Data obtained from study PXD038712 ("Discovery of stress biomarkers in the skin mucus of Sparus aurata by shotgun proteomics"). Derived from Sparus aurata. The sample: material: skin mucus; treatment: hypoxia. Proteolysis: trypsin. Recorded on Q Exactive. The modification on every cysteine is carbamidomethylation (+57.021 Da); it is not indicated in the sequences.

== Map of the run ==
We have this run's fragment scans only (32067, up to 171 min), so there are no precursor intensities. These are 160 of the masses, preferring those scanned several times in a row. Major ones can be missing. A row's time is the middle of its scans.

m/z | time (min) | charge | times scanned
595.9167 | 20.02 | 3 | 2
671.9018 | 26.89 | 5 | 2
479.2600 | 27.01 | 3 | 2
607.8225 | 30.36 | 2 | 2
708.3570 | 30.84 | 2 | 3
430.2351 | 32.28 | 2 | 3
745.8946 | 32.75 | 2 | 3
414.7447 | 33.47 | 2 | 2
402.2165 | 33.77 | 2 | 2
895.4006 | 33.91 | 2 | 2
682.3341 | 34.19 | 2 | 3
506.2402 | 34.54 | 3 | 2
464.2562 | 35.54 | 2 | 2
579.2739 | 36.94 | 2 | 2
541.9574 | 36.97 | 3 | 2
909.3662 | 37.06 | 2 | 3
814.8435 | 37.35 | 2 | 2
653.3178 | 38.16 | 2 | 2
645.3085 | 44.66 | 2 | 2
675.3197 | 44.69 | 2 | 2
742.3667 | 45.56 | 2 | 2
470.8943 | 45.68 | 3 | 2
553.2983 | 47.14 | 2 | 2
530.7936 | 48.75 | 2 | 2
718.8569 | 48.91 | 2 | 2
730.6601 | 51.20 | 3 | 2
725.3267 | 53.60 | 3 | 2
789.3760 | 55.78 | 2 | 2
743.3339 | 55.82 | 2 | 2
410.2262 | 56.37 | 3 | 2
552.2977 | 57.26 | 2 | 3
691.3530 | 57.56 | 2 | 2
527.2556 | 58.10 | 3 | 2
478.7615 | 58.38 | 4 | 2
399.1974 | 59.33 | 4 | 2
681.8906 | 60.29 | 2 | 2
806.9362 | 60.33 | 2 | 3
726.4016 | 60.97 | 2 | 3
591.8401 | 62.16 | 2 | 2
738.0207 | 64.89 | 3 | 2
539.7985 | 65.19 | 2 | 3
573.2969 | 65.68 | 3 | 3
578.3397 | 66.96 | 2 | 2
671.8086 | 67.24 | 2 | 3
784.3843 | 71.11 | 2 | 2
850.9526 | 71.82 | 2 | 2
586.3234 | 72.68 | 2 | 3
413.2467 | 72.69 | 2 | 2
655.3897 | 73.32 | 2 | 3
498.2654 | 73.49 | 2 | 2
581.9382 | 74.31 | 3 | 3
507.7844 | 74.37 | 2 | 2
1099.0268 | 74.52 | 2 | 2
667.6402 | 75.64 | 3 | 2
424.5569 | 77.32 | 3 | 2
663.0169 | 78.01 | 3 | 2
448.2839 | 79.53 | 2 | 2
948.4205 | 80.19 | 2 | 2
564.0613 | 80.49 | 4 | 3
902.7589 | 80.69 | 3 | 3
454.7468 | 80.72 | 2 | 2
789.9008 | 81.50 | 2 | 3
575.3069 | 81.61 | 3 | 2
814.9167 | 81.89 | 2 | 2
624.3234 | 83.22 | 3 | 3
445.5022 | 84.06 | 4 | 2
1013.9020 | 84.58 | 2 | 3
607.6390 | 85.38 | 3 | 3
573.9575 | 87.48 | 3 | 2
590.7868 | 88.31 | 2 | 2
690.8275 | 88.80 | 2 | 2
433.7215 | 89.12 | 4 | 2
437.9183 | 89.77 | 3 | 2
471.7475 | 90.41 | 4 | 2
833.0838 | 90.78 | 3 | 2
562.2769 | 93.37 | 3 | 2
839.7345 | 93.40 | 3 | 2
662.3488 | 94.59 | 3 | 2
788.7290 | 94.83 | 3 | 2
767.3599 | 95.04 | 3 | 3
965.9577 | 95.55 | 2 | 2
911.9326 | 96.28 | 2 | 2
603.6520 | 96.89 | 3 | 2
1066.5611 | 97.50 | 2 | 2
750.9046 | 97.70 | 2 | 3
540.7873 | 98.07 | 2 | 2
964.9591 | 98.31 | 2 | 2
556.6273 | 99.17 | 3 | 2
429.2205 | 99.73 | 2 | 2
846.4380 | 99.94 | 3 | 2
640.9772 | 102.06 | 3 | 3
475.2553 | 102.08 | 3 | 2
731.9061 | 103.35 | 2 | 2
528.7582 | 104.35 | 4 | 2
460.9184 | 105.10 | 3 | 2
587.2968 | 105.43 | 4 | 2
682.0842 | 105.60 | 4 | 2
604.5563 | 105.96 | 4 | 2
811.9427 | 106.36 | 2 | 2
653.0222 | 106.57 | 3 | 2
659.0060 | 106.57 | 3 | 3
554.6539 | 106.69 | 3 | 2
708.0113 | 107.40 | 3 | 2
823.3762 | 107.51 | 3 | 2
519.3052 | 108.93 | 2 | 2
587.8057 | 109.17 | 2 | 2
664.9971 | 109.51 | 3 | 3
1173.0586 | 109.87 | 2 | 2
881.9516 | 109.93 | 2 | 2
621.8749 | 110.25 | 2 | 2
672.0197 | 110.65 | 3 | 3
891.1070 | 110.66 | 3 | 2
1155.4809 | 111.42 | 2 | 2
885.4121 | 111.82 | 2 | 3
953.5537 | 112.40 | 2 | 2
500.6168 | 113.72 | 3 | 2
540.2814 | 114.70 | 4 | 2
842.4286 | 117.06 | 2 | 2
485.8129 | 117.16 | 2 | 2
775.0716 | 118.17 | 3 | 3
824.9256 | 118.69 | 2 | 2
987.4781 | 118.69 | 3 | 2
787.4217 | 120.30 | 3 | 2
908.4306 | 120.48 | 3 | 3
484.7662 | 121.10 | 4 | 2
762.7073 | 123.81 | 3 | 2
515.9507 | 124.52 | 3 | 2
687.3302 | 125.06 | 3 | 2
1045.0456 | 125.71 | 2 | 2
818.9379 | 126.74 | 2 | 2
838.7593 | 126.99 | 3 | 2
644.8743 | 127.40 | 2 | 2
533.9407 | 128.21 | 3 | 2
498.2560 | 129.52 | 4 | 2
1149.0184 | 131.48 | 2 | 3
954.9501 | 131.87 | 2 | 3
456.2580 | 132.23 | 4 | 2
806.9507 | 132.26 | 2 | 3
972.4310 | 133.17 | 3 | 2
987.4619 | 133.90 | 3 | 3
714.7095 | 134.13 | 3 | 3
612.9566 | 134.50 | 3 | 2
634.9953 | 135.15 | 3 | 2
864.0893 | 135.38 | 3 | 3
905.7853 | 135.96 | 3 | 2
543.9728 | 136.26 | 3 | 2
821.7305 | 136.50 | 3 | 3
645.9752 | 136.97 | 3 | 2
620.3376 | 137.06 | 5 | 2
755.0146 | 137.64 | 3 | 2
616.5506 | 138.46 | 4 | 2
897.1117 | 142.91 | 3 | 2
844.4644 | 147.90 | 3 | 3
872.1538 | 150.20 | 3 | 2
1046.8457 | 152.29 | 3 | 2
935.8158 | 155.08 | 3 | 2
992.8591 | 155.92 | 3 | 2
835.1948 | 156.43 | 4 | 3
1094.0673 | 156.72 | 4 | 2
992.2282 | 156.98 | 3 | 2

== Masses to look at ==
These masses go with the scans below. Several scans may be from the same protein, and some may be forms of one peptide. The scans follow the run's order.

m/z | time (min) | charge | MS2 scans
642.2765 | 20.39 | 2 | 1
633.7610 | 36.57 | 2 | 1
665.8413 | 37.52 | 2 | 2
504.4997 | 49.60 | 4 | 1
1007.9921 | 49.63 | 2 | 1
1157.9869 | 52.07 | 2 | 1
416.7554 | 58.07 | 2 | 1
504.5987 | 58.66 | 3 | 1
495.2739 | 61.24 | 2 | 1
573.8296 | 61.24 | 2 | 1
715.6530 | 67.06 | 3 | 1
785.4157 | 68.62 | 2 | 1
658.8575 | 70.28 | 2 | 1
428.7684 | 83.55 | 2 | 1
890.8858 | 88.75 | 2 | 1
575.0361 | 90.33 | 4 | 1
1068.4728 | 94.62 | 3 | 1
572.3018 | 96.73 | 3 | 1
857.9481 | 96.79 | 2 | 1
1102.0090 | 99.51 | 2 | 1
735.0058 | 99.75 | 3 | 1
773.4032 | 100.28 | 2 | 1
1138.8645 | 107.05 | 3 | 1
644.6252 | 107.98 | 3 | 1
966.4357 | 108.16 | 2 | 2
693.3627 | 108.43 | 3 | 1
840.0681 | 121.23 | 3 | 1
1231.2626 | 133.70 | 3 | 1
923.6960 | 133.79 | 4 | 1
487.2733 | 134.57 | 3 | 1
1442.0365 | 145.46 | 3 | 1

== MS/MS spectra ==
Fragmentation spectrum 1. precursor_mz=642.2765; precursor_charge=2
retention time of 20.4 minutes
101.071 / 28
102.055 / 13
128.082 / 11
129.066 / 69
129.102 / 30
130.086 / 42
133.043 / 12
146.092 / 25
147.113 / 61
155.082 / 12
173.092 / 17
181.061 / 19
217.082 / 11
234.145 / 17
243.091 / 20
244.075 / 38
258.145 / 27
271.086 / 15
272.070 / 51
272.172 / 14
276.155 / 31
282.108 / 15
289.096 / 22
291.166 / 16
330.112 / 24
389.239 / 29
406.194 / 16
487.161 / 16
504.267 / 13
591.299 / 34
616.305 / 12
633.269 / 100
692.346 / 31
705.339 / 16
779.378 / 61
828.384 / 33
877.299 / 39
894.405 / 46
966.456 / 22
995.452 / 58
Candidate: QCTDSTSDLEK (99%)
From: Serotransferrin (Tf, F2YLA1)
Peaks accounted for: 633.269 is precursor-H2O^2; 779.378 is y7; 147.113 is y1; 995.452 is y9; 272.070 is b2-NH3; 894.405 is y8; 130.086 is y1-NH3; 877.299 is b8-H2O; 591.299 is y5; 692.346 is y6; 276.155 is y2; 129.102 is y1-H2O; 389.239 is y3; 101.071 is a1; 258.145 is y2-H2O; 289.096 is b2; 487.161 is b4-H2O; 271.086 is b2-H2O; 102.055 is Imm-E; 504.267 is y4; 133.043 is Imm-C(cam); 217.082 is internal TD

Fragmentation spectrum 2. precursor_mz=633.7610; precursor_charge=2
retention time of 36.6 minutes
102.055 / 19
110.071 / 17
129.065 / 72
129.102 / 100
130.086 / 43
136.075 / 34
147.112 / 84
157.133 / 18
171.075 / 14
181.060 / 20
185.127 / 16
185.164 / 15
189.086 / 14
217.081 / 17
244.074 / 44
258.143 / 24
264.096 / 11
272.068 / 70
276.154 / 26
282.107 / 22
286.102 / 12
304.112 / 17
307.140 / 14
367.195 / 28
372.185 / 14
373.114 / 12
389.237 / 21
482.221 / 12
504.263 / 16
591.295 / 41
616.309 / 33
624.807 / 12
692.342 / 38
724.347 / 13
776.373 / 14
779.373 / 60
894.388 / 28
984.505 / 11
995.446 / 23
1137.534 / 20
Compared with scan 1, this peptide measures about 17.03 Da lighter. Shared peaks include scan 1's y1, y2, y3, y4, y5, y6, y7 and y9. Moved by the same mass: that scan's b2 to 272.068.
Candidate: (-17.03)-QCTDSTSDLEK (99%)
From: Serotransferrin (Tf, F2YLA1)
Peaks accounted for: 129.102 is y1-H2O; 147.112 is y1; 272.068 is b2; 779.373 is y7; 244.074 is a2; 130.086 is y1-NH3; 591.295 is y5; 692.342 is y6; 276.154 is y2; 258.143 is y2-H2O; 995.446 is y9; 389.237 is y3; 102.055 is Imm-E; 217.081 is internal TD; 304.112 is internal TDS; 504.263 is y4; 171.075 is internal ST-H2O; 189.086 is internal ST; 373.114 is b3; 286.102 is internal TDS-H2O

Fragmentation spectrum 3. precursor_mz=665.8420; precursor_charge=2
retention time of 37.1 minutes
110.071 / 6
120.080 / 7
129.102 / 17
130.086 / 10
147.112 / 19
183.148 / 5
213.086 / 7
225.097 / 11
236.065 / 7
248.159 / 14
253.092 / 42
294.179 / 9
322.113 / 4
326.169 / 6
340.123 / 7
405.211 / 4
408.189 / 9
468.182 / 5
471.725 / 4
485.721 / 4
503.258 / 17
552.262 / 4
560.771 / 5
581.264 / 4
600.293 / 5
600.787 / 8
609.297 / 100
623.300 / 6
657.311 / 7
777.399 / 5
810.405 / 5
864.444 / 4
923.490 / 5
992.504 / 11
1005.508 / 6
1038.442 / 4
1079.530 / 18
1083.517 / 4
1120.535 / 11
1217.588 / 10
Candidate: IPDLDRNVCTK (90%)
From: VWFD domain-containing protein (A0A671WTC0)
Peaks accounted for: 609.297 is y10^2; 147.112 is y1; 129.102 is y1-H2O; 503.258 is y8^2; 248.159 is y2; 1120.535 is y9; 130.086 is y1-NH3; 1217.588 is y10; 408.189 is y3; 600.787 is y10-NH3^2; 213.086 is internal PD; 1005.508 is y8; 326.169 is b3; 560.771 is y9^2; 600.293 is y10-H2O^2; 183.148 is a2; 777.399 is y6; 923.490 is b8; 552.262 is y9-NH3^2; 1083.517 is b9
Looks chimeric with: DHSGALQAEEFK (2+, m/z 666.31): 253.092 is b2; 294.179 is y2; 340.123 is b3; 468.182 is b5; 581.264 is b6; 623.300 is y5; 864.444 is y7; 992.504 is y9; 1038.442 is b10; 1079.530 is y10

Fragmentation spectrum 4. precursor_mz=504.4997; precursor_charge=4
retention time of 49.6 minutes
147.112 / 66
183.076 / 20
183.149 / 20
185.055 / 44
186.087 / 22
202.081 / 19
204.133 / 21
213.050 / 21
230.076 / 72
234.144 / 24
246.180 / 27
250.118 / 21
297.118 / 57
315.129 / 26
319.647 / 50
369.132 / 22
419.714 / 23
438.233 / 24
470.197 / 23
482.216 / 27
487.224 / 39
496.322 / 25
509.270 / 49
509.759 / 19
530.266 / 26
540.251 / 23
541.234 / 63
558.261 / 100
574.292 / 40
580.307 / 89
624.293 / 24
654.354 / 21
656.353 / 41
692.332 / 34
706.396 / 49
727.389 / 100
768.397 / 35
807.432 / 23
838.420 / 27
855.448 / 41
Candidate: DNTRAPIDNYQACHLVK (99%)
From: Serotransferrin (Tf, F2YLA1)
Peaks accounted for: 727.389 is y6; 558.261 is b5; 230.076 is b2; 147.112 is y1; 541.234 is b5-NH3; 319.647 is b6-NH3^2; 656.353 is y5; 855.448 is y7; 487.224 is b4; 768.397 is b7; 482.216 is internal ACHL; 246.180 is y2; 838.420 is y7-NH3; 530.266 is a5; 496.322 is y4; 624.293 is y10^2; 540.251 is b5-H2O; 419.714 is y7-NH3^2; 470.197 is b4-NH3; 369.132 is internal ACH; 213.050 is b2-NH3; 509.759 is y8^2; 202.081 is a2
Looks chimeric with: EANLAASFGK (2+, m/z 504.26): 204.133 is y2; 315.129 is b3; 438.233 is y4; 509.270 is y5; 580.307 is y6; 807.432 is y8

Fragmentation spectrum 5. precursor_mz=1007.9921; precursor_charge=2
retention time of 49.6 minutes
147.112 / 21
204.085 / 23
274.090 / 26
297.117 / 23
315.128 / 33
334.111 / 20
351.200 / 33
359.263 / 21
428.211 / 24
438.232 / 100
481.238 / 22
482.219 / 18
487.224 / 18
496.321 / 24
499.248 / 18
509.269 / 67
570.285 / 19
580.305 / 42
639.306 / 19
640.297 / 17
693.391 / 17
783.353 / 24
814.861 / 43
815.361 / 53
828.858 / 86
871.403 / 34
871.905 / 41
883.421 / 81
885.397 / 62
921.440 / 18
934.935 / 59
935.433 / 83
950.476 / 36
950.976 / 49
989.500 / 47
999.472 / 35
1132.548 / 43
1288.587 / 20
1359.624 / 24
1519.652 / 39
The same neutral mass as scan 4, at another charge and at about the same time. The peaks in common include scan 4's b4, y1 and y4.
Candidate: DNTRAPIDNYQACHLVK (99%)
From: Serotransferrin (Tf, F2YLA1)
Peaks accounted for: 828.858 is b14^2; 935.433 is b16^2 iso1; 883.421 is b8; 885.397 is b15^2; 934.935 is b16^2; 950.976 is y16^2 iso1; 1132.548 is y9; 1519.652 is b13; 950.476 is y16^2; 999.472 is precursor-NH3^2; 1359.624 is b12; 496.321 is y4; 147.112 is y1; 359.263 is y3; 1288.587 is b11; 487.224 is b4; 482.219 is internal ACHL

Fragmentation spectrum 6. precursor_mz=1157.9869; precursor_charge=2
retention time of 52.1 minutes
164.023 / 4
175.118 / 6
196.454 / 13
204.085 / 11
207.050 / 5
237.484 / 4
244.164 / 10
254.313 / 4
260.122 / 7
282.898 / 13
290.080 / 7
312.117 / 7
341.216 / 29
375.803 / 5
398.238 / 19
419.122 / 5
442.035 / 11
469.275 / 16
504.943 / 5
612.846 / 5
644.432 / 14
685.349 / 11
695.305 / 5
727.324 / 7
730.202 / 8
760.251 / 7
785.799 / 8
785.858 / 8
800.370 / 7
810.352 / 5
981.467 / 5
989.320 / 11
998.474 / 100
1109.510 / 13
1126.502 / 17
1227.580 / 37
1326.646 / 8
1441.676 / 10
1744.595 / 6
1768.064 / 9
Candidate: (+42.01)-AECENNNDVTQPTDSEAGPPK (99%)
From: Immunoglobulin (CD79A) binding protein 1 (IGBP1C, A0A671VTM0)
Peaks accounted for: 998.474 is y10; 1227.580 is y12; 341.216 is y3; 398.238 is y4; 469.275 is y5; 1109.510 is y11-NH3; 685.349 is y7; 989.320 is b8; 1441.676 is y14; 244.164 is y2; 1326.646 is y13; 290.080 is internal EC; 760.251 is b6; 800.370 is y8; 419.122 is internal ECE

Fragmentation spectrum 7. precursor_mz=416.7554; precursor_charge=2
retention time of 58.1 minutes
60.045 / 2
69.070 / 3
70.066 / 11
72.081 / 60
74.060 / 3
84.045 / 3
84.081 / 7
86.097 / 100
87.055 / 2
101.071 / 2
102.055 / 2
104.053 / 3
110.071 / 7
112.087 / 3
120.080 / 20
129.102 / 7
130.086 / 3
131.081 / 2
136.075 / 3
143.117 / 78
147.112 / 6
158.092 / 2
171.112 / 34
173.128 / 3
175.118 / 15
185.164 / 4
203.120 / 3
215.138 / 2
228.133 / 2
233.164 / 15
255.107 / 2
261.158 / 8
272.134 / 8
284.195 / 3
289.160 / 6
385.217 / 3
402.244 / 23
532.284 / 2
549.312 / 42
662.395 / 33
Candidate: AVLFNLR (65%); or GIFLLNR (20%); or AVLFLNR (5%)
From: AarF domain containing kinase 2 (ADCK2, A0A671YVH0), if the peptide is right
Peaks accounted for, taking the likeliest candidate: 86.097 is Imm-L/I; 143.117 is a2; 72.081 is Imm-V; 549.312 is y4; 171.112 is b2; 662.395 is y5; 402.244 is y3; 120.080 is Imm-F; 175.118 is y1; 233.164 is internal LF-CO; 261.158 is internal LF; 284.195 is b3; 385.217 is y3-NH3; 112.087 is Imm-R-NH3; 158.092 is y1-NH3; 532.284 is y4-NH3; 87.055 is Imm-N; 228.133 is internal NL

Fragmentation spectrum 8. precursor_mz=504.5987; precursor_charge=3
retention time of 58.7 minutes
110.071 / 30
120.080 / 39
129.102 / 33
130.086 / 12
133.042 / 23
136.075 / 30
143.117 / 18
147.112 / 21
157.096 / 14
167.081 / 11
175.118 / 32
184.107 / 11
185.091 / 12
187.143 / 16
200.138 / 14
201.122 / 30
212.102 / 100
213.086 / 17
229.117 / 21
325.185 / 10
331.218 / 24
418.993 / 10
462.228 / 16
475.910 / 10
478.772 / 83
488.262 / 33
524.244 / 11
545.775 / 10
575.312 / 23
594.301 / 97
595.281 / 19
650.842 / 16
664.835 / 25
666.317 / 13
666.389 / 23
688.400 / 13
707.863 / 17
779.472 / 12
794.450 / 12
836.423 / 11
Candidate: PNIPDVETVTDRR (99%)
From: a variant or close relative of B30.2/SPRY domain-containing protein (LOC115570778, A0A671Y0X7)
Peaks accounted for: 212.102 is b2; 594.301 is y10^2; 488.262 is y8^2; 175.118 is y1; 331.218 is y2; 707.863 is y12^2; 650.842 is y11^2; 184.107 is a2; 545.775 is y9^2; 325.185 is b3

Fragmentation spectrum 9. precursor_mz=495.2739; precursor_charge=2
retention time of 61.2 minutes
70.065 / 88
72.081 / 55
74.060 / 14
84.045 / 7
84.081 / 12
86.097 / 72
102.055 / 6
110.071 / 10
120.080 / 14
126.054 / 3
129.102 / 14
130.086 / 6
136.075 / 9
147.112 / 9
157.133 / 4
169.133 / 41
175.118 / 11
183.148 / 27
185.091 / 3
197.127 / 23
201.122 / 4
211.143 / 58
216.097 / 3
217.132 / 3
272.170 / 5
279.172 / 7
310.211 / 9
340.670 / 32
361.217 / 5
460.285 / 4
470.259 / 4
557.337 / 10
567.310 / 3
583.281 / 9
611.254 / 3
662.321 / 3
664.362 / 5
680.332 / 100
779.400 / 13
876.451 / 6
Candidate: LPVPSSFSR (99%)
From: B30.2/SPRY domain-containing protein (LOC115570778, A0A671Y0X7)
Peaks accounted for: 680.332 is y6; 70.065 is Imm-P; 86.097 is Imm-L/I; 211.143 is b2; 72.081 is Imm-V; 169.133 is internal PV-CO; 340.670 is y6^2; 183.148 is a2; 197.127 is internal PV; 120.080 is Imm-F; 779.400 is y7; 175.118 is y1; 583.281 is y5; 310.211 is b3; 876.451 is y8; 185.091 is internal PS; 662.321 is y6-H2O

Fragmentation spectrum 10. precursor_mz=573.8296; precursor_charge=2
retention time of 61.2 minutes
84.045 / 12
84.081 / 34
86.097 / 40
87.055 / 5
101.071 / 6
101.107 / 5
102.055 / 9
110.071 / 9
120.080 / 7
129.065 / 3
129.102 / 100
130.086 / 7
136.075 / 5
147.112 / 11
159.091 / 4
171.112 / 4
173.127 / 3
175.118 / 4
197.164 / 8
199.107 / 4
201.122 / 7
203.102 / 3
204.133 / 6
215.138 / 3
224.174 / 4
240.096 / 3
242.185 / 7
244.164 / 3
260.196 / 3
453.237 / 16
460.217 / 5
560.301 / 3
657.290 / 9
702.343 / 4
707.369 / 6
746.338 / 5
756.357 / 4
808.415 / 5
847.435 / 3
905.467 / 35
Candidate: KIPTFNLEGK (80%); or KIPTFNIEGK (15%)
These differ only by I and L, which have the same mass.
From: B30.2/SPRY domain-containing protein (LOC115570778, A0A671Y0X7)
Peaks accounted for, taking the likeliest candidate: 129.102 is y1-H2O; 86.097 is Imm-L/I; 905.467 is y8; 84.081 is Imm-K-NH3; 453.237 is y8^2; 84.045 is Imm-E-H2O; 147.112 is y1; 102.055 is Imm-E; 130.086 is y1-NH3; 242.185 is b2; 120.080 is Imm-F; 204.133 is y2; 707.369 is y6; 808.415 is y7; 460.217 is internal PTFN; 101.107 is a1; 87.055 is Imm-N; 702.343 is internal PTFNLE; 224.174 is b2-H2O; 560.301 is y5

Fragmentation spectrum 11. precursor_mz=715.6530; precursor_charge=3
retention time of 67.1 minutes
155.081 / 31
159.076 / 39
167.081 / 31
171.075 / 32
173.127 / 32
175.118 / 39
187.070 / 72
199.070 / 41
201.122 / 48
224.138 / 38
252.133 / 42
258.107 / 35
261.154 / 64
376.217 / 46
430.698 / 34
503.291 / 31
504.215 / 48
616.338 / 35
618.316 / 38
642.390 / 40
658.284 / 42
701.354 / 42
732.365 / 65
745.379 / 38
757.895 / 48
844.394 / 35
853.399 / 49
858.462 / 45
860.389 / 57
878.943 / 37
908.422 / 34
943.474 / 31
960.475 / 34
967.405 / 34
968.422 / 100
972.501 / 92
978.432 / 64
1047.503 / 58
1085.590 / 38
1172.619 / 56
Candidate: IM(+15.99)RGEADAM(+15.99)AVDGGEAYTAGK (90%)
From: Serotransferrin (Tf, F2YLA1)
Peaks accounted for: 968.422 is y10; 860.389 is b8; 853.399 is y9; 504.215 is b9^2; 376.217 is y4; 430.698 is b8^2

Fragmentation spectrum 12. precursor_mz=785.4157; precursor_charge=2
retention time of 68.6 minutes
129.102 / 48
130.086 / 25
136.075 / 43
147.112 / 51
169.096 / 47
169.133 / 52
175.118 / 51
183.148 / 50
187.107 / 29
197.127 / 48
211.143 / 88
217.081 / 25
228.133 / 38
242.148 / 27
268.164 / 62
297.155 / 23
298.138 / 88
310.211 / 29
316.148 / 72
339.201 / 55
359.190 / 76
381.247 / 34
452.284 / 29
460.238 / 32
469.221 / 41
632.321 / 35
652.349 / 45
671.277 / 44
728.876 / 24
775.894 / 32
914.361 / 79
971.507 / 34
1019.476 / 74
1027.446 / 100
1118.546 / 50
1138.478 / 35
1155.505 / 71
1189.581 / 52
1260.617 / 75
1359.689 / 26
Candidate: LPVAAVCQVTATPDK (99%)
From: Deaminated glutathione amidase (NIT1, A0A671VH45)
Peaks accounted for: 211.143 is b2; 359.190 is y3; 1260.617 is y12; 1019.476 is y9; 268.164 is internal PVA; 339.201 is internal PVAA; 1189.581 is y11; 147.112 is y1; 1118.546 is y10; 183.148 is a2; 129.102 is y1-H2O; 632.321 is y6; 381.247 is b4; 460.238 is y4; 452.284 is b5; 310.211 is b3; 242.148 is internal VAA; 1359.689 is y13; 130.086 is y1-NH3; 728.876 is y14^2
Looks chimeric with: VSEVQLQDSDYMR (2+, m/z 785.36): 175.118 is y1; 187.107 is b2; 316.148 is b3; 469.221 is y3; 671.277 is y5; 914.361 is y7; 1027.446 is y8; 1155.505 is y9

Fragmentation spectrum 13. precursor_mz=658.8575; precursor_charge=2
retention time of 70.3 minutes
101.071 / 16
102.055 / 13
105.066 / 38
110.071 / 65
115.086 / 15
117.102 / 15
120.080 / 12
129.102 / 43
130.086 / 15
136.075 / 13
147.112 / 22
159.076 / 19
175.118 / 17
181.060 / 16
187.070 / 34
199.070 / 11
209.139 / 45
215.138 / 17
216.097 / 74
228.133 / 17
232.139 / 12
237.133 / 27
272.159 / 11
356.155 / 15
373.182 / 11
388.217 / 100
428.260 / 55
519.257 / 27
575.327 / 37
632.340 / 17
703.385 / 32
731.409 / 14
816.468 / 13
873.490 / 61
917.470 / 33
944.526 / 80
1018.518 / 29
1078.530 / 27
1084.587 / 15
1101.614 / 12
Candidate: SQR(+0.98)AGLQFPVGR (90%)
From: Histone H2A (H2AZ2, A0A671X9T4)
Peaks accounted for: 944.526 is y9; 216.097 is b2; 873.490 is y8; 428.260 is y4; 575.327 is y5; 703.385 is y6; 175.118 is y1; 101.071 is Imm-Q; 356.155 is b3-NH3; 1084.587 is y10-NH3; 816.468 is y7; 1101.614 is y10; 232.139 is y2; 120.080 is Imm-F; 199.070 is b2-NH3; 373.182 is b3

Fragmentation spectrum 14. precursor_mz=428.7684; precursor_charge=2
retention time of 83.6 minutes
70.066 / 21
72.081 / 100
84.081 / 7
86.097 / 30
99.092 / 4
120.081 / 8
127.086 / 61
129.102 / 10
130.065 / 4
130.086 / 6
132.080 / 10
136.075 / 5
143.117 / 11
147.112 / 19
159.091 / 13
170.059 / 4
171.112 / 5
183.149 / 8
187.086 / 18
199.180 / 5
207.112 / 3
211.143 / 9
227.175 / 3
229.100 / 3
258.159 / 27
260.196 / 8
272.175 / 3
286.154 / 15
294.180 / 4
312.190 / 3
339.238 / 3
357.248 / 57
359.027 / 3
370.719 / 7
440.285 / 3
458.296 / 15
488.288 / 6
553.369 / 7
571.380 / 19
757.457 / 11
Candidate: VWLTPLK (99%)
From: B30.2/SPRY domain-containing protein (LOC115570778, A0A671Y0X7)
Peaks accounted for: 72.081 is Imm-V; 357.248 is y3; 86.097 is Imm-L/I; 258.159 is a2; 70.066 is Imm-P; 147.112 is y1; 571.380 is y5; 286.154 is b2; 458.296 is y4; 159.091 is Imm-W; 757.457 is y6; 129.102 is y1-H2O; 211.143 is internal PL; 183.149 is internal PL-CO; 260.196 is y2; 553.369 is y5-H2O; 84.081 is Imm-K-NH3; 370.719 is y6-NH3^2; 130.086 is y1-NH3; 294.180 is internal LTP-H2O; 312.190 is internal LTP; 339.238 is y3-H2O; 440.285 is y4-H2O

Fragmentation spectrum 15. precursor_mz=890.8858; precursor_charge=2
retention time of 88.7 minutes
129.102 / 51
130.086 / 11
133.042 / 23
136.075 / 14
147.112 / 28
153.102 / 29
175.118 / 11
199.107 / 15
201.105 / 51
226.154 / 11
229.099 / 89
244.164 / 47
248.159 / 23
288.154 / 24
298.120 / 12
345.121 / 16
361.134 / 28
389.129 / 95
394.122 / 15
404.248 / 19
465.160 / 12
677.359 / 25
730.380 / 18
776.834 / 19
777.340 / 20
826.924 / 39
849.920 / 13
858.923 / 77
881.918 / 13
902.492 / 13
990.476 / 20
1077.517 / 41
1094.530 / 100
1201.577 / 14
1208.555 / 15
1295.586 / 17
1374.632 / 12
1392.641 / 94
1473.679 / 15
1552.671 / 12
Candidate: none found

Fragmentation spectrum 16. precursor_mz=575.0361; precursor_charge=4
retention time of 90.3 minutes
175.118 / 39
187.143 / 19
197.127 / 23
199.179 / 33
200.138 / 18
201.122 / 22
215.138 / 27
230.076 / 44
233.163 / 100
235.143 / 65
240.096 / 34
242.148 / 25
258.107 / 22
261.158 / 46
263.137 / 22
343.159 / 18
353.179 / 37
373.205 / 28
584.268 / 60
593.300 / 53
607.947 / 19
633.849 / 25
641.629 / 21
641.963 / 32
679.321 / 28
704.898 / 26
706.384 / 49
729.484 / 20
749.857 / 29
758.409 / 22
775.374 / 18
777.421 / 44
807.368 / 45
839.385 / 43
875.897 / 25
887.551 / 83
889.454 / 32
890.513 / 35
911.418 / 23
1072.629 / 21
Candidate: FIITAHDDGRWSLQSEAHGR with an M+1 precursor (85%)
From: Fascin (FSCN1, A0A671WDE7)
Peaks accounted for: 233.163 is a2; 584.268 is y15^3; 261.158 is b2; 807.368 is y14^2; 175.118 is y1; 641.963 is y17^3 iso1; 749.857 is y13^2; 679.321 is y18^3; 875.897 is y15^2; 911.418 is y16^2; 641.629 is y17^3; 607.947 is y16^3

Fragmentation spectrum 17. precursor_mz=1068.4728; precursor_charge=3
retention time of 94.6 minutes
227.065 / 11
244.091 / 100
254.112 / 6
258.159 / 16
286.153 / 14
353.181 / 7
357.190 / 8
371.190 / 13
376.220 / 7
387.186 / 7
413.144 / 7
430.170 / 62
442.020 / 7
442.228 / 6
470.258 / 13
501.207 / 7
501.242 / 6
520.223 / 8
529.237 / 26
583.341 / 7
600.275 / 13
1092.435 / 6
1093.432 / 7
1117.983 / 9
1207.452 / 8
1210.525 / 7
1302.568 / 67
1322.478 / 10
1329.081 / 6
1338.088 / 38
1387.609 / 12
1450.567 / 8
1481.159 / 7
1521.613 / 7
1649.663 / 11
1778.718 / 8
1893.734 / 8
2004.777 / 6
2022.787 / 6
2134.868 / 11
Candidate: DQWVAPSSVVLQDEGAAKDDNAEEEDEEK (99%)
From: Exosome complex exonuclease RRP44 (DIS3, A0A671TU16)
Peaks accounted for: 244.091 is b2; 1302.568 is y24^2; 430.170 is b3; 1338.088 is y25^2; 529.237 is b4; 258.159 is internal WV-CO; 286.153 is internal WV; 600.275 is b5; 371.190 is internal PSSV; 470.258 is internal PSSVV; 1387.609 is y26^2; 227.065 is b2-NH3; 2134.868 is y19; 1649.663 is y15; 1322.478 is y11; 1207.452 is y10; 1450.567 is y12; 1778.718 is y16; 520.223 is y4; 357.190 is internal WVA; 1893.734 is y17; 1521.613 is y13; 413.144 is b3-NH3; 1210.525 is y22^2; 1093.432 is y9 iso1; 387.186 is y3-H2O; 583.341 is internal PSSVVL; 1329.081 is y25-H2O^2; 1092.435 is y9; 501.242 is a4; 2004.777 is y18-NH3

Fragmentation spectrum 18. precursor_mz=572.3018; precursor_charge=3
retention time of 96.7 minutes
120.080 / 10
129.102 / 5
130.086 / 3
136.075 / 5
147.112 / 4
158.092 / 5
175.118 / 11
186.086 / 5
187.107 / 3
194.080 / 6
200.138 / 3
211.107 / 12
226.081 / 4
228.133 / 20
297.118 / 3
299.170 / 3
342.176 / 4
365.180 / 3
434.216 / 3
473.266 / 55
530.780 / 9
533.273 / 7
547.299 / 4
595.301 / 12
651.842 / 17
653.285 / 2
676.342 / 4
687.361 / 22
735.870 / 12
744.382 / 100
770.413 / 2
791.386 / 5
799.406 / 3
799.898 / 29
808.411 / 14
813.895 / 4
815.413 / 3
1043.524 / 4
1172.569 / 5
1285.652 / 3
Candidate: VQNALEDLREIQMR (99%)
From: B30.2/SPRY domain-containing protein (LOC115570778, A0A671Y0X7)
Peaks accounted for: 744.382 is y12^2; 473.266 is y7^2; 799.898 is y13-NH3^2; 687.361 is y11^2; 228.133 is b2; 651.842 is y10^2; 808.411 is y13^2; 735.870 is y12-NH3^2; 211.107 is b2-NH3; 595.301 is y9^2; 175.118 is y1; 530.780 is y8^2; 158.092 is y1-NH3; 1172.569 is y9-NH3; 186.086 is internal NA; 676.342 is y5; 1043.524 is y8-NH3; 547.299 is y4; 342.176 is b3; 299.170 is internal NAL; 799.406 is y13-H2O^2; 434.216 is y3; 200.138 is a2; 1285.652 is y10-NH3; 815.413 is y6-NH3

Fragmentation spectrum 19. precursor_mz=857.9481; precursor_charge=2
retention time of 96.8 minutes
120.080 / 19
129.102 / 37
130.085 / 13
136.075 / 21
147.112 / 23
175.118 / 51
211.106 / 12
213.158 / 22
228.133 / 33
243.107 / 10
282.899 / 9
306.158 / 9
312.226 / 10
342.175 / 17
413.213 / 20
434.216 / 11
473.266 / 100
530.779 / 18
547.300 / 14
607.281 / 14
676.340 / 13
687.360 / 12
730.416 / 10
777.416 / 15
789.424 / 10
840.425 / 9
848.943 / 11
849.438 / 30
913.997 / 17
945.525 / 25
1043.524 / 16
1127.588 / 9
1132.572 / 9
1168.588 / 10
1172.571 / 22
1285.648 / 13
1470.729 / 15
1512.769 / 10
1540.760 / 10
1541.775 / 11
Same neutral mass as scan 18, in a different charge state and at about the same time. The peaks in common include scan 18's b3, y1, y3, y4, y5, y7^2, y8^2 and y11^2.
Candidate: VQNALEDLREIQMR (99%)
From: B30.2/SPRY domain-containing protein (LOC115570778, A0A671Y0X7)
Peaks accounted for: 473.266 is y7^2; 175.118 is y1; 228.133 is b2; 849.438 is precursor-NH3^2; 945.525 is y7; 1172.571 is y9-NH3; 413.213 is b4; 530.779 is y8^2; 342.175 is b3; 1043.524 is y8-NH3; 1470.729 is y12-NH3; 547.300 is y4; 1285.648 is y10-NH3; 676.340 is y5; 211.106 is b2-NH3; 687.360 is y11^2; 1541.775 is b13 iso1; 848.943 is precursor-H2O^2; 434.216 is y3; 1512.769 is a13; 1168.588 is b10; 1540.760 is b13; 243.107 is internal QN; 306.158 is y2

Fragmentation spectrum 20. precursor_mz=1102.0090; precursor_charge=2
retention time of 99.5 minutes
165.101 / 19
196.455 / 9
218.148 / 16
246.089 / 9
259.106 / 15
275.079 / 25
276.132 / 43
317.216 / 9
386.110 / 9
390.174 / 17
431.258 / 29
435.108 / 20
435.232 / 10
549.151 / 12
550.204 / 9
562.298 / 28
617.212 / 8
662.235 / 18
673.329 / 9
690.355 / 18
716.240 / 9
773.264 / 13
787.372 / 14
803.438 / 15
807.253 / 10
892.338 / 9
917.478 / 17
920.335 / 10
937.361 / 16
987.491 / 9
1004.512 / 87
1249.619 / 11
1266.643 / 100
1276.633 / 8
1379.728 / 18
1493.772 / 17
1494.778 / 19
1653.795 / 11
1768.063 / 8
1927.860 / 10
Candidate: FQNCCNIYVSNLQMNVAK (99%)
From: B30.2/SPRY domain-containing protein (LOC115570778, A0A671Y0X7)
Peaks accounted for: 1266.643 is y11; 1004.512 is y9; 276.132 is b2; 431.258 is y4; 562.298 is y5; 275.079 is internal NC; 435.108 is internal NCC; 1494.778 is y13 iso1; 690.355 is y6; 1379.728 is y12; 917.478 is y8; 390.174 is b3; 1493.772 is y13; 218.148 is y2; 937.361 is b7; 803.438 is y7; 259.106 is b2-NH3; 549.151 is internal NCCN; 1249.619 is y11-NH3; 1653.795 is y14; 1927.860 is y16; 807.253 is b6-NH3; 920.335 is b7-NH3; 317.216 is y3; 987.491 is y9-NH3; 673.329 is y6-NH3; 550.204 is b4; 246.089 is internal MN

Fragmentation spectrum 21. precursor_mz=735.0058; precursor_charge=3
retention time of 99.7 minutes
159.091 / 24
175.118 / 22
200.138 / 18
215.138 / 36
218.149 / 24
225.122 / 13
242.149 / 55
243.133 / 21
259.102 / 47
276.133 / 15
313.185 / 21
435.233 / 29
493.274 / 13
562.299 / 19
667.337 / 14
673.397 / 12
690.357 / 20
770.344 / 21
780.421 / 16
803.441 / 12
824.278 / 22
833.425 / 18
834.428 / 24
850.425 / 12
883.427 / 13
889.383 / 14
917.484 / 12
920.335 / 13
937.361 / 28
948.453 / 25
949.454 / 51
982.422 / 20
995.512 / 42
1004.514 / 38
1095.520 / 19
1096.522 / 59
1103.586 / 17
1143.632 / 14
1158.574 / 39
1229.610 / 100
Same neutral mass as scan 20, in a different charge state and at about the same time. Shared peaks include scan 20's b2, b7, y2, y5, y6, y7, y8 and y9.
Candidate: FQNCCNIYVSNLQMNVAK (99%)
From: B30.2/SPRY domain-containing protein (LOC115570778, A0A671Y0X7)
Peaks accounted for: 1004.514 is y9; 937.361 is b7; 218.149 is y2; 824.278 is b6; 690.357 is y6; 562.299 is y5; 200.138 is y2-H2O; 1103.586 is y10; 276.133 is b2; 920.335 is b7-NH3; 917.484 is y8; 803.441 is y7
Looks chimeric with: SGNLFDCGNLTIR (2+, m/z 733.85): 175.118 is y1; 259.102 is b3; 673.397 is y6; 833.425 is y7; 948.453 is y8; 1095.520 is y9

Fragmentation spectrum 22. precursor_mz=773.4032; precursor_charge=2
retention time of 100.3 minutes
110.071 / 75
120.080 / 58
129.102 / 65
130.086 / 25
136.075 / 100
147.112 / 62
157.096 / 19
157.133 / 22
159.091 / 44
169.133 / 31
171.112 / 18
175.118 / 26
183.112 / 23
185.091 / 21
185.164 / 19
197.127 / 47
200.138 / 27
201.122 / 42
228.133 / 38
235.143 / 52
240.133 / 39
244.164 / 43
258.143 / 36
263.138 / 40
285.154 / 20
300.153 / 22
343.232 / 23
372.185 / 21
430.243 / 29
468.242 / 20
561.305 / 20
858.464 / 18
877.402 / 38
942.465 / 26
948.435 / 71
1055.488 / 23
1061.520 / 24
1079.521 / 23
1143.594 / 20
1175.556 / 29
Candidate: LSGLNIASSSADWPK (90%)
From: Solute carrier family 3 member 2a (LOC115589768, A0A671YZB2)
Peaks accounted for: 948.435 is y9; 129.102 is y1-H2O; 147.112 is y1; 159.091 is Imm-W; 244.164 is y2; 201.122 is b2; 240.133 is b3-H2O; 877.402 is y8; 258.143 is b3; 430.243 is y3; 1175.556 is y11; 130.086 is y1-NH3; 1061.520 is y10; 183.112 is b2-H2O; 372.185 is internal SGLN; 468.242 is b5-NH3; 285.154 is internal GLN

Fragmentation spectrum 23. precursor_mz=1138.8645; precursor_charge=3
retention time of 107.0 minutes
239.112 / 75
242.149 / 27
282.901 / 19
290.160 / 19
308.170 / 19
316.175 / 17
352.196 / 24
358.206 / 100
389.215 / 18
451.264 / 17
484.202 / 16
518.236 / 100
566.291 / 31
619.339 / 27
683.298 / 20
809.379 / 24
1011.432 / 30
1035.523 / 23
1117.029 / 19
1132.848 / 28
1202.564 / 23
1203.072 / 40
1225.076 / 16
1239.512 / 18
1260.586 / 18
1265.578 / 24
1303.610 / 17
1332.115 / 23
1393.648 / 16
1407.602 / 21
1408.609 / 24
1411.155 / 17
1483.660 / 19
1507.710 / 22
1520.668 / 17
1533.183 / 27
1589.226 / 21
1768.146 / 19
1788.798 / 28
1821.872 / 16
Candidate: HTIVDENSN(+0.98)GNGPAWASGVNKDDYQLICPNK (95%)
From: Serotransferrin (Tf, F2YLA1)
Peaks accounted for: 518.236 is y4; 358.206 is y3; 239.112 is b2; 1203.072 is y22^2 iso1; 566.291 is b5; 1011.432 is b9; 1132.848 is precursor-H2O^3; 242.149 is internal QL; 1265.578 is y10; 1408.609 is b14 iso1; 352.196 is b3; 809.379 is b7; 1202.564 is y22^2; 1035.523 is y8; 1507.710 is y12; 1407.602 is b14; 1117.029 is y20^2; 1239.512 is b12; 1520.668 is b28-NH3^2; 451.264 is b4; 1821.872 is y16

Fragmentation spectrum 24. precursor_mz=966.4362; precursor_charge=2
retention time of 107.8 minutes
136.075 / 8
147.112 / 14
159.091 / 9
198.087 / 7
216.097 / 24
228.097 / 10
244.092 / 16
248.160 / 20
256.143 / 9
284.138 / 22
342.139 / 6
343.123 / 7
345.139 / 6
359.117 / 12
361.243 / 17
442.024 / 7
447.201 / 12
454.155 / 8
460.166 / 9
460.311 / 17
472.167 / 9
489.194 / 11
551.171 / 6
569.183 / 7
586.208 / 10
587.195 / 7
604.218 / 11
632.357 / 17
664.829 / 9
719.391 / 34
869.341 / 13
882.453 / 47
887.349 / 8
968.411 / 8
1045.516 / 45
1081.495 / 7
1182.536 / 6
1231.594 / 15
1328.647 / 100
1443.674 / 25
Candidate: GSTNEDPWYYSGDVLTK (99%)
From: B30.2/SPRY domain-containing protein (LOC115570778, A0A671Y0X7)
Peaks accounted for: 1328.647 is y11; 882.453 is y8; 1045.516 is y9; 719.391 is y7; 1443.674 is y12; 216.097 is internal TN; 284.138 is internal PW; 248.160 is y2; 361.243 is y3; 460.311 is y4; 632.357 is y6; 244.092 is internal NE; 1231.594 is y10; 147.112 is y1; 869.341 is b8-H2O; 447.201 is internal PWY; 359.117 is internal NED; 489.194 is b5; 604.218 is b6; 228.097 is b3-H2O; 586.208 is b6-H2O; 472.167 is b5-NH3; 664.829 is y11^2; 460.166 is internal TNED; 159.091 is Imm-W; 256.143 is internal PW-CO; 136.075 is Imm-Y; 887.349 is b8; 198.087 is internal TN-H2O; 343.123 is b4-NH3; 587.195 is b6-NH3; 345.139 is internal TNE; 342.139 is b4-H2O

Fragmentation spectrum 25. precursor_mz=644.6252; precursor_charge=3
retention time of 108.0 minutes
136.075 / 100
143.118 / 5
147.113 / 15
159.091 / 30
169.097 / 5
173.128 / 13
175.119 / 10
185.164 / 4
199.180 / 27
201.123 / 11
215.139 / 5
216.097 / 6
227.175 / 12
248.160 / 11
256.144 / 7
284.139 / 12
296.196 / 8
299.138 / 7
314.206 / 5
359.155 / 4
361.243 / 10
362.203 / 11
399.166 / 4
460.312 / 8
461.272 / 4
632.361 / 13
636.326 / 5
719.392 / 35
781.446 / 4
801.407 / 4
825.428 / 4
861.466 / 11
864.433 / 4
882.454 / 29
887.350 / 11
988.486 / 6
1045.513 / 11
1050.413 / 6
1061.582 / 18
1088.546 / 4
Same neutral mass as scan 24, at another charge and at about the same time. Shared peaks include scan 24's y1, y2, y3, y4, y6, y7, y8 and y9.
Candidate: GSTNEDPWYYSGDVLTK (99%)
From: B30.2/SPRY domain-containing protein (LOC115570778, A0A671Y0X7)
Peaks accounted for: 136.075 is Imm-Y; 719.392 is y7; 159.091 is Imm-W; 882.454 is y8; 147.113 is y1; 632.361 is y6; 284.139 is internal PW; 1045.513 is y9; 248.160 is y2; 887.350 is b8; 361.243 is y3; 460.312 is y4; 296.196 is internal VLT-H2O; 256.144 is internal PW-CO; 1050.413 is b9; 216.097 is internal TN; 215.139 is internal LT; 314.206 is internal VLT; 359.155 is internal SGDV; 399.166 is internal DPW

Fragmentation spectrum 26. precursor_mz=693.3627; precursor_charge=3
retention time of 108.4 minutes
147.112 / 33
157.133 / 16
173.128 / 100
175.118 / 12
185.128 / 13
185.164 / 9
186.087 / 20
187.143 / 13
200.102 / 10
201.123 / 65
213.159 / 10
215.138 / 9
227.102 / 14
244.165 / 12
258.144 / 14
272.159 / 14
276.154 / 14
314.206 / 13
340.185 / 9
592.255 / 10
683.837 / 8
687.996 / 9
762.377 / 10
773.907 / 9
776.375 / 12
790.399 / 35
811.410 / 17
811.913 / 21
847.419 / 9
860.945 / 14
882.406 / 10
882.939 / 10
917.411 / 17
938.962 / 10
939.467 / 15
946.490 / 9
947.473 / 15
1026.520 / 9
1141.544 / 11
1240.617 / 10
Candidate: SLIANPELVDHLALSNDEK (99%)
From: Exosome complex exonuclease RRP44 (DIS3, A0A671TU16)
Peaks accounted for: 173.128 is a2; 201.123 is b2; 790.399 is y14^2; 147.112 is y1; 186.087 is internal AN; 157.133 is internal IA-CO; 258.144 is y2-H2O; 276.154 is y2; 227.102 is internal PE; 272.159 is internal ALS; 185.128 is internal IA; 314.206 is b3; 776.375 is y7; 1141.544 is y10; 592.255 is y5; 882.939 is y16^2; 1240.617 is y11; 213.159 is internal LV; 185.164 is internal LV-CO; 1026.520 is y9; 847.419 is y15^2; 340.185 is internal PEL

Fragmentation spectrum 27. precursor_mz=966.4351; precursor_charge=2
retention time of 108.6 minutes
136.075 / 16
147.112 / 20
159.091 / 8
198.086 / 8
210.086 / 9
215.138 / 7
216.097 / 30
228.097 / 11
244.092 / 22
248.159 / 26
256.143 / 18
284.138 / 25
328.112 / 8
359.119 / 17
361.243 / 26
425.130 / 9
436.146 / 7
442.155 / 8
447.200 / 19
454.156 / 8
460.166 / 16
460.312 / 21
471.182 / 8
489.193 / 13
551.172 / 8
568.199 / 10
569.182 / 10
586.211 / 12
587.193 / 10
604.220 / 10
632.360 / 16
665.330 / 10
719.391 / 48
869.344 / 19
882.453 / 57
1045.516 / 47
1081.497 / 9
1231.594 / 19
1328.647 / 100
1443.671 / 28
The same neutral mass as scan 25, in a different charge state. Recurring here: that scan's y1, y2, y3, y4, y6, y7, y8 and y9.
Candidate: GSTNEDPWYYSGDVLTK (99%)
From: B30.2/SPRY domain-containing protein (LOC115570778, A0A671Y0X7)
Peaks accounted for: 1328.647 is y11; 882.453 is y8; 719.391 is y7; 1045.516 is y9; 216.097 is internal TN; 1443.671 is y12; 361.243 is y3; 248.159 is y2; 284.138 is internal PW; 244.092 is internal NE; 460.312 is y4; 147.112 is y1; 869.344 is b8-H2O; 447.200 is internal PWY; 1231.594 is y10; 256.143 is internal PW-CO; 359.119 is internal NED; 460.166 is internal TNED; 136.075 is Imm-Y; 632.360 is y6; 489.193 is b5; 586.211 is b6-H2O; 228.097 is b3-H2O; 604.220 is b6; 587.193 is b6-NH3; 198.086 is internal TN-H2O; 159.091 is Imm-W; 471.182 is b5-H2O; 215.138 is internal LT

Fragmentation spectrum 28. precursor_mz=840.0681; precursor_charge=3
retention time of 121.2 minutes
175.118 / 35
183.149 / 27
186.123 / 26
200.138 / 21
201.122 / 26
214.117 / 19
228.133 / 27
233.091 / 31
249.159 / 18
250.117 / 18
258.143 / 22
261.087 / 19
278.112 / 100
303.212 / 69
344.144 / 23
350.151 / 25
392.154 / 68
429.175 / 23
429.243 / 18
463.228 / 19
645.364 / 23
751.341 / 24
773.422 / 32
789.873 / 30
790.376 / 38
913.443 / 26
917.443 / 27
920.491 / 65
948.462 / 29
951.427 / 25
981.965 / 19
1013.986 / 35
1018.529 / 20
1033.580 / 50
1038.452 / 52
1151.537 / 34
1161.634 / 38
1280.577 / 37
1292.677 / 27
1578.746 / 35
Candidate: YNNVMAFVGLQELSAEHDQSHK with an M+1 precursor (90%)
From: B30.2/SPRY domain-containing protein (LOC115570778, A0A671Y0X7)
Peaks accounted for: 278.112 is b2; 392.154 is b3; 1038.452 is y9; 790.376 is y14^2 iso1; 1280.577 is y11; 1013.986 is y18^2; 1578.746 is y14; 1151.537 is y10; 789.873 is y14^2; 948.462 is y17^2; 951.427 is y8; 350.151 is internal MAF; 751.341 is y6; 261.087 is b2-NH3; 250.117 is a2

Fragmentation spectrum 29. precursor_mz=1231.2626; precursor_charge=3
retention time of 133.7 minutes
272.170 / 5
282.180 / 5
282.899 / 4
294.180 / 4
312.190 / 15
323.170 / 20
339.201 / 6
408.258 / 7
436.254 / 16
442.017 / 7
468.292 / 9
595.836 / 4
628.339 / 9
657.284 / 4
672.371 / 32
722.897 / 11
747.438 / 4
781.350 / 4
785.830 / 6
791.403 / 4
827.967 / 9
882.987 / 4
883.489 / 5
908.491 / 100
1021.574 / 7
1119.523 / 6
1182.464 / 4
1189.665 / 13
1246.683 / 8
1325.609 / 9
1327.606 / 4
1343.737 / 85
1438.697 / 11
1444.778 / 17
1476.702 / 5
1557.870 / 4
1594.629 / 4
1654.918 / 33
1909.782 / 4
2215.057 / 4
Candidate: GSYSYVAAGSSGNDYDLMAQPITPGPAIPGASQPVPR (90%)
From: Lysine-specific histone demethylase (KDM1A, A0A671V9X6)
Peaks accounted for: 908.491 is y9; 1343.737 is y14; 1654.918 is y17; 672.371 is y14^2; 323.170 is internal PGPA; 1444.778 is y15; 436.254 is internal PGPAI; 312.190 is internal PIT; 1189.665 is y12; 722.897 is y15^2; 1438.697 is y29-NH3^2; 827.967 is y17^2; 468.292 is y4; 1246.683 is y13; 1021.574 is y10; 339.201 is internal QPI; 883.489 is y18-H2O^2 iso1; 272.170 is y2; 282.180 is internal PAI; 781.350 is b8-H2O; 294.180 is internal PVP; 1594.629 is b16; 1557.870 is y16; 882.987 is y18-H2O^2; 1909.782 is b19; 657.284 is b6

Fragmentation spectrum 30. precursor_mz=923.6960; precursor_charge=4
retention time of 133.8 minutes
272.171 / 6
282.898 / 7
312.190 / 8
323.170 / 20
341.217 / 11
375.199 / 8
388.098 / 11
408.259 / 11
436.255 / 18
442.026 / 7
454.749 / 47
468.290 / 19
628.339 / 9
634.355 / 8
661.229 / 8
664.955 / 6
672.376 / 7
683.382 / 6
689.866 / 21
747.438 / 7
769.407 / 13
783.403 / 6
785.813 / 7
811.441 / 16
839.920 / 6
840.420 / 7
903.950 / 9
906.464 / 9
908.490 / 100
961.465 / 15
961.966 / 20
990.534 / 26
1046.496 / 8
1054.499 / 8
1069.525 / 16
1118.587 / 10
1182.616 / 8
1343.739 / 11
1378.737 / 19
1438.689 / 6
The same neutral mass as scan 29, in a different charge state and at about the same time. The peaks in common include that scan's y2, y4, y9, y14 and y14^2.
Candidate: GSYSYVAAGSSGNDYDLMAQPITPGPAIPGASQPVPR (60%)
From: Lysine-specific histone demethylase (KDM1A, A0A671V9X6), if the peptide is right
Peaks accounted for: 908.490 is y9; 454.749 is y9^2; 323.170 is internal PGPA; 468.290 is y4; 436.255 is internal PGPAI; 811.441 is y8; 1343.739 is y14; 312.190 is internal PIT; 672.376 is y14^2; 272.171 is y2; 1438.689 is y29-NH3^2; 683.382 is y6

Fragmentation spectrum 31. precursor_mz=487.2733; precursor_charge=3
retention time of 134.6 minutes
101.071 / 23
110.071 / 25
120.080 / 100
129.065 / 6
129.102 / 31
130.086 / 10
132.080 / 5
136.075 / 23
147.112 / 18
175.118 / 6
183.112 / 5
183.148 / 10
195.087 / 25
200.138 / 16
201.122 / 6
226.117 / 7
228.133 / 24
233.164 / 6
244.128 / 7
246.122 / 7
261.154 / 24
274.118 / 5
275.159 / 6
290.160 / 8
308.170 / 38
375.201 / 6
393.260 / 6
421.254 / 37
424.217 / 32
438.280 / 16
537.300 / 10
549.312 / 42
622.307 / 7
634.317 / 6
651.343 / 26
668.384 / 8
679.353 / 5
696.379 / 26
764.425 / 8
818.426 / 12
Candidate: HGIIQFLNIYNK (99%)
From: Glutamate--cysteine ligase (GCLC, A0A671YMF6)
Peaks accounted for: 120.080 is Imm-F; 549.312 is b5; 308.170 is b3; 421.254 is b4; 424.217 is y3; 129.102 is y1-H2O; 651.343 is y5; 696.379 is b6; 195.087 is b2; 110.071 is Imm-H; 228.133 is internal LN; 261.154 is y2; 101.071 is Imm-Q; 136.075 is Imm-Y; 147.112 is y1; 200.138 is internal LN-CO; 130.086 is y1-NH3; 537.300 is y4; 290.160 is b3-H2O; 668.384 is a6; 764.425 is y6; 244.128 is y2-NH3; 375.201 is internal FLN; 634.317 is y5-NH3; 393.260 is a4; 275.159 is b5^2; 679.353 is b6-NH3

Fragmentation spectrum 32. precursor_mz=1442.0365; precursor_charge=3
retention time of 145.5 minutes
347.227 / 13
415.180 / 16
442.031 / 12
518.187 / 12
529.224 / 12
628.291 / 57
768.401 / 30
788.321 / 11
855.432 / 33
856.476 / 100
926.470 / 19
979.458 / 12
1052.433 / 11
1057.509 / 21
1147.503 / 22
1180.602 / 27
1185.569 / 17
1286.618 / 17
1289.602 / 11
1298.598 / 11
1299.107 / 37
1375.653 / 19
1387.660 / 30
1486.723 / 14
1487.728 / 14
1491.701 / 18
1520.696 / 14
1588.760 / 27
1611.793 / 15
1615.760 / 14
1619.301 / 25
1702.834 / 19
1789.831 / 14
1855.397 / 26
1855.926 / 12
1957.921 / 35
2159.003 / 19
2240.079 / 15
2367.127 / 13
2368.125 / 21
Candidate: SEDWVDQNLPLTERELAAVAEPASSEVTTQMASPSYFVR (90%)
From: Perilipin (plin3, A0A671XBN6)
Peaks accounted for: 1957.921 is y18; 855.432 is y7; 768.401 is y6; 1387.660 is y12; 1619.301 is y30^2; 2368.125 is b21 iso1; 1057.509 is y9; 926.470 is y8; 1286.618 is y11; 1185.569 is y10; 1789.831 is y16; 1487.728 is y13 iso1; 1615.760 is y14; 1486.723 is y13; 2367.127 is b21; 518.187 is b4; 979.458 is y18^2

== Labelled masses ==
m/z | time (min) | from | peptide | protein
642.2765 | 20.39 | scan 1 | QCTDSTSDLEK | Serotransferrin (F2YLA1)
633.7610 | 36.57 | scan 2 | (-17.03)-QCTDSTSDLEK | Serotransferrin (F2YLA1)
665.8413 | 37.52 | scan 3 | IPDLDRNVCTK | VWFD domain-containing protein (A0A671WTC0)
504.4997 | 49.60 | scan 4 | DNTRAPIDNYQACHLVK | Serotransferrin (F2YLA1)
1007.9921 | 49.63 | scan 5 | DNTRAPIDNYQACHLVK | Serotransferrin (F2YLA1)
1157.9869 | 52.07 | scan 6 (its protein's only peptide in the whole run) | (+42.01)-AECENNNDVTQPTDSEAGPPK | IGBP1C (rests on one peptide)
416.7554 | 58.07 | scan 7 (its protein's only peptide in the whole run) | AVLFNLR (uncertain) | ADCK2, if the peptide is right (rests on one peptide)
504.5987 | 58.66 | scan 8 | PNIPDVETVTDRR | a variant or close relative of B30.2/SPRY domain-containing protein (A0A671Y0X7)
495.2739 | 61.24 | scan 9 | LPVPSSFSR | B30.2/SPRY domain-containing protein (A0A671Y0X7)
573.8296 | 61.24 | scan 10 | KIPTFNLEGK (I or L uncertain) | B30.2/SPRY domain-containing protein (A0A671Y0X7)
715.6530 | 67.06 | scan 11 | IM(+15.99)RGEADAM(+15.99)AVDGGEAYTAGK | Serotransferrin (F2YLA1)
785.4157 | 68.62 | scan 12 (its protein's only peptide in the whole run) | LPVAAVCQVTATPDK | NIT1 (rests on one peptide)
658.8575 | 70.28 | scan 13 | SQR(+0.98)AGLQFPVGR | H2AZ2
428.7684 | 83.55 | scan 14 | VWLTPLK | B30.2/SPRY domain-containing protein (A0A671Y0X7)
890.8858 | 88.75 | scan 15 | unlabelled | -
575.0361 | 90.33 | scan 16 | FIITAHDDGRWSLQSEAHGR with an M+1 precursor | FSCN1
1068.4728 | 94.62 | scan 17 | DQWVAPSSVVLQDEGAAKDDNAEEEDEEK | DIS3
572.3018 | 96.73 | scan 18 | VQNALEDLREIQMR | B30.2/SPRY domain-containing protein (A0A671Y0X7)
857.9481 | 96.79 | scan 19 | VQNALEDLREIQMR | B30.2/SPRY domain-containing protein (A0A671Y0X7)
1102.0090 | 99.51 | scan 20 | FQNCCNIYVSNLQMNVAK | B30.2/SPRY domain-containing protein (A0A671Y0X7)
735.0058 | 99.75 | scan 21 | FQNCCNIYVSNLQMNVAK | B30.2/SPRY domain-containing protein (A0A671Y0X7)
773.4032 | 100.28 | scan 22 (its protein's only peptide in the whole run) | LSGLNIASSSADWPK | Solute carrier family 3 member 2a (A0A671YZB2) (rests on one peptide)
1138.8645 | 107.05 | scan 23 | HTIVDENSN(+0.98)GNGPAWASGVNKDDYQLICPNK | Serotransferrin (F2YLA1)
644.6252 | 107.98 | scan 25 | GSTNEDPWYYSGDVLTK | B30.2/SPRY domain-containing protein (A0A671Y0X7)
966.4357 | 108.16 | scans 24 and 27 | GSTNEDPWYYSGDVLTK | B30.2/SPRY domain-containing protein (A0A671Y0X7)
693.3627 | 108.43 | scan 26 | SLIANPELVDHLALSNDEK | DIS3
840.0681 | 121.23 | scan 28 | YNNVMAFVGLQELSAEHDQSHK with an M+1 precursor | B30.2/SPRY domain-containing protein (A0A671Y0X7)
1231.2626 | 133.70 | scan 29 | GSYSYVAAGSSGNDYDLMAQPITPGPAIPGASQPVPR | KDM1A
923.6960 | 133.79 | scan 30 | GSYSYVAAGSSGNDYDLMAQPITPGPAIPGASQPVPR (uncertain) | KDM1A, if the peptide is right
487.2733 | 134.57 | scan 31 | HGIIQFLNIYNK | GCLC
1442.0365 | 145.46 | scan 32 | SEDWVDQNLPLTERELAAVAEPASSEVTTQMASPSYFVR | plin3

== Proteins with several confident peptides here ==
- Scans 1, 2, 4, 5, 11 and 23: 4 peptides of Serotransferrin (Tf, F2YLA1). These scans cover residues 236-252, 383-403, 543-573 and 670-680 of its 691 residues.
- Scans 8, 9, 10, 14, 18, 19, 20, 21, 24, 25, 27 and 28: 8 peptides of B30.2/SPRY domain-containing protein (LOC115570778, A0A671Y0X7) or of its close relatives.
- Scans 17 and 26: 2 peptides of Exosome complex exonuclease RRP44 (DIS3, A0A671TU16). These scans cover residues 218-236 and 318-346 of its 966 residues.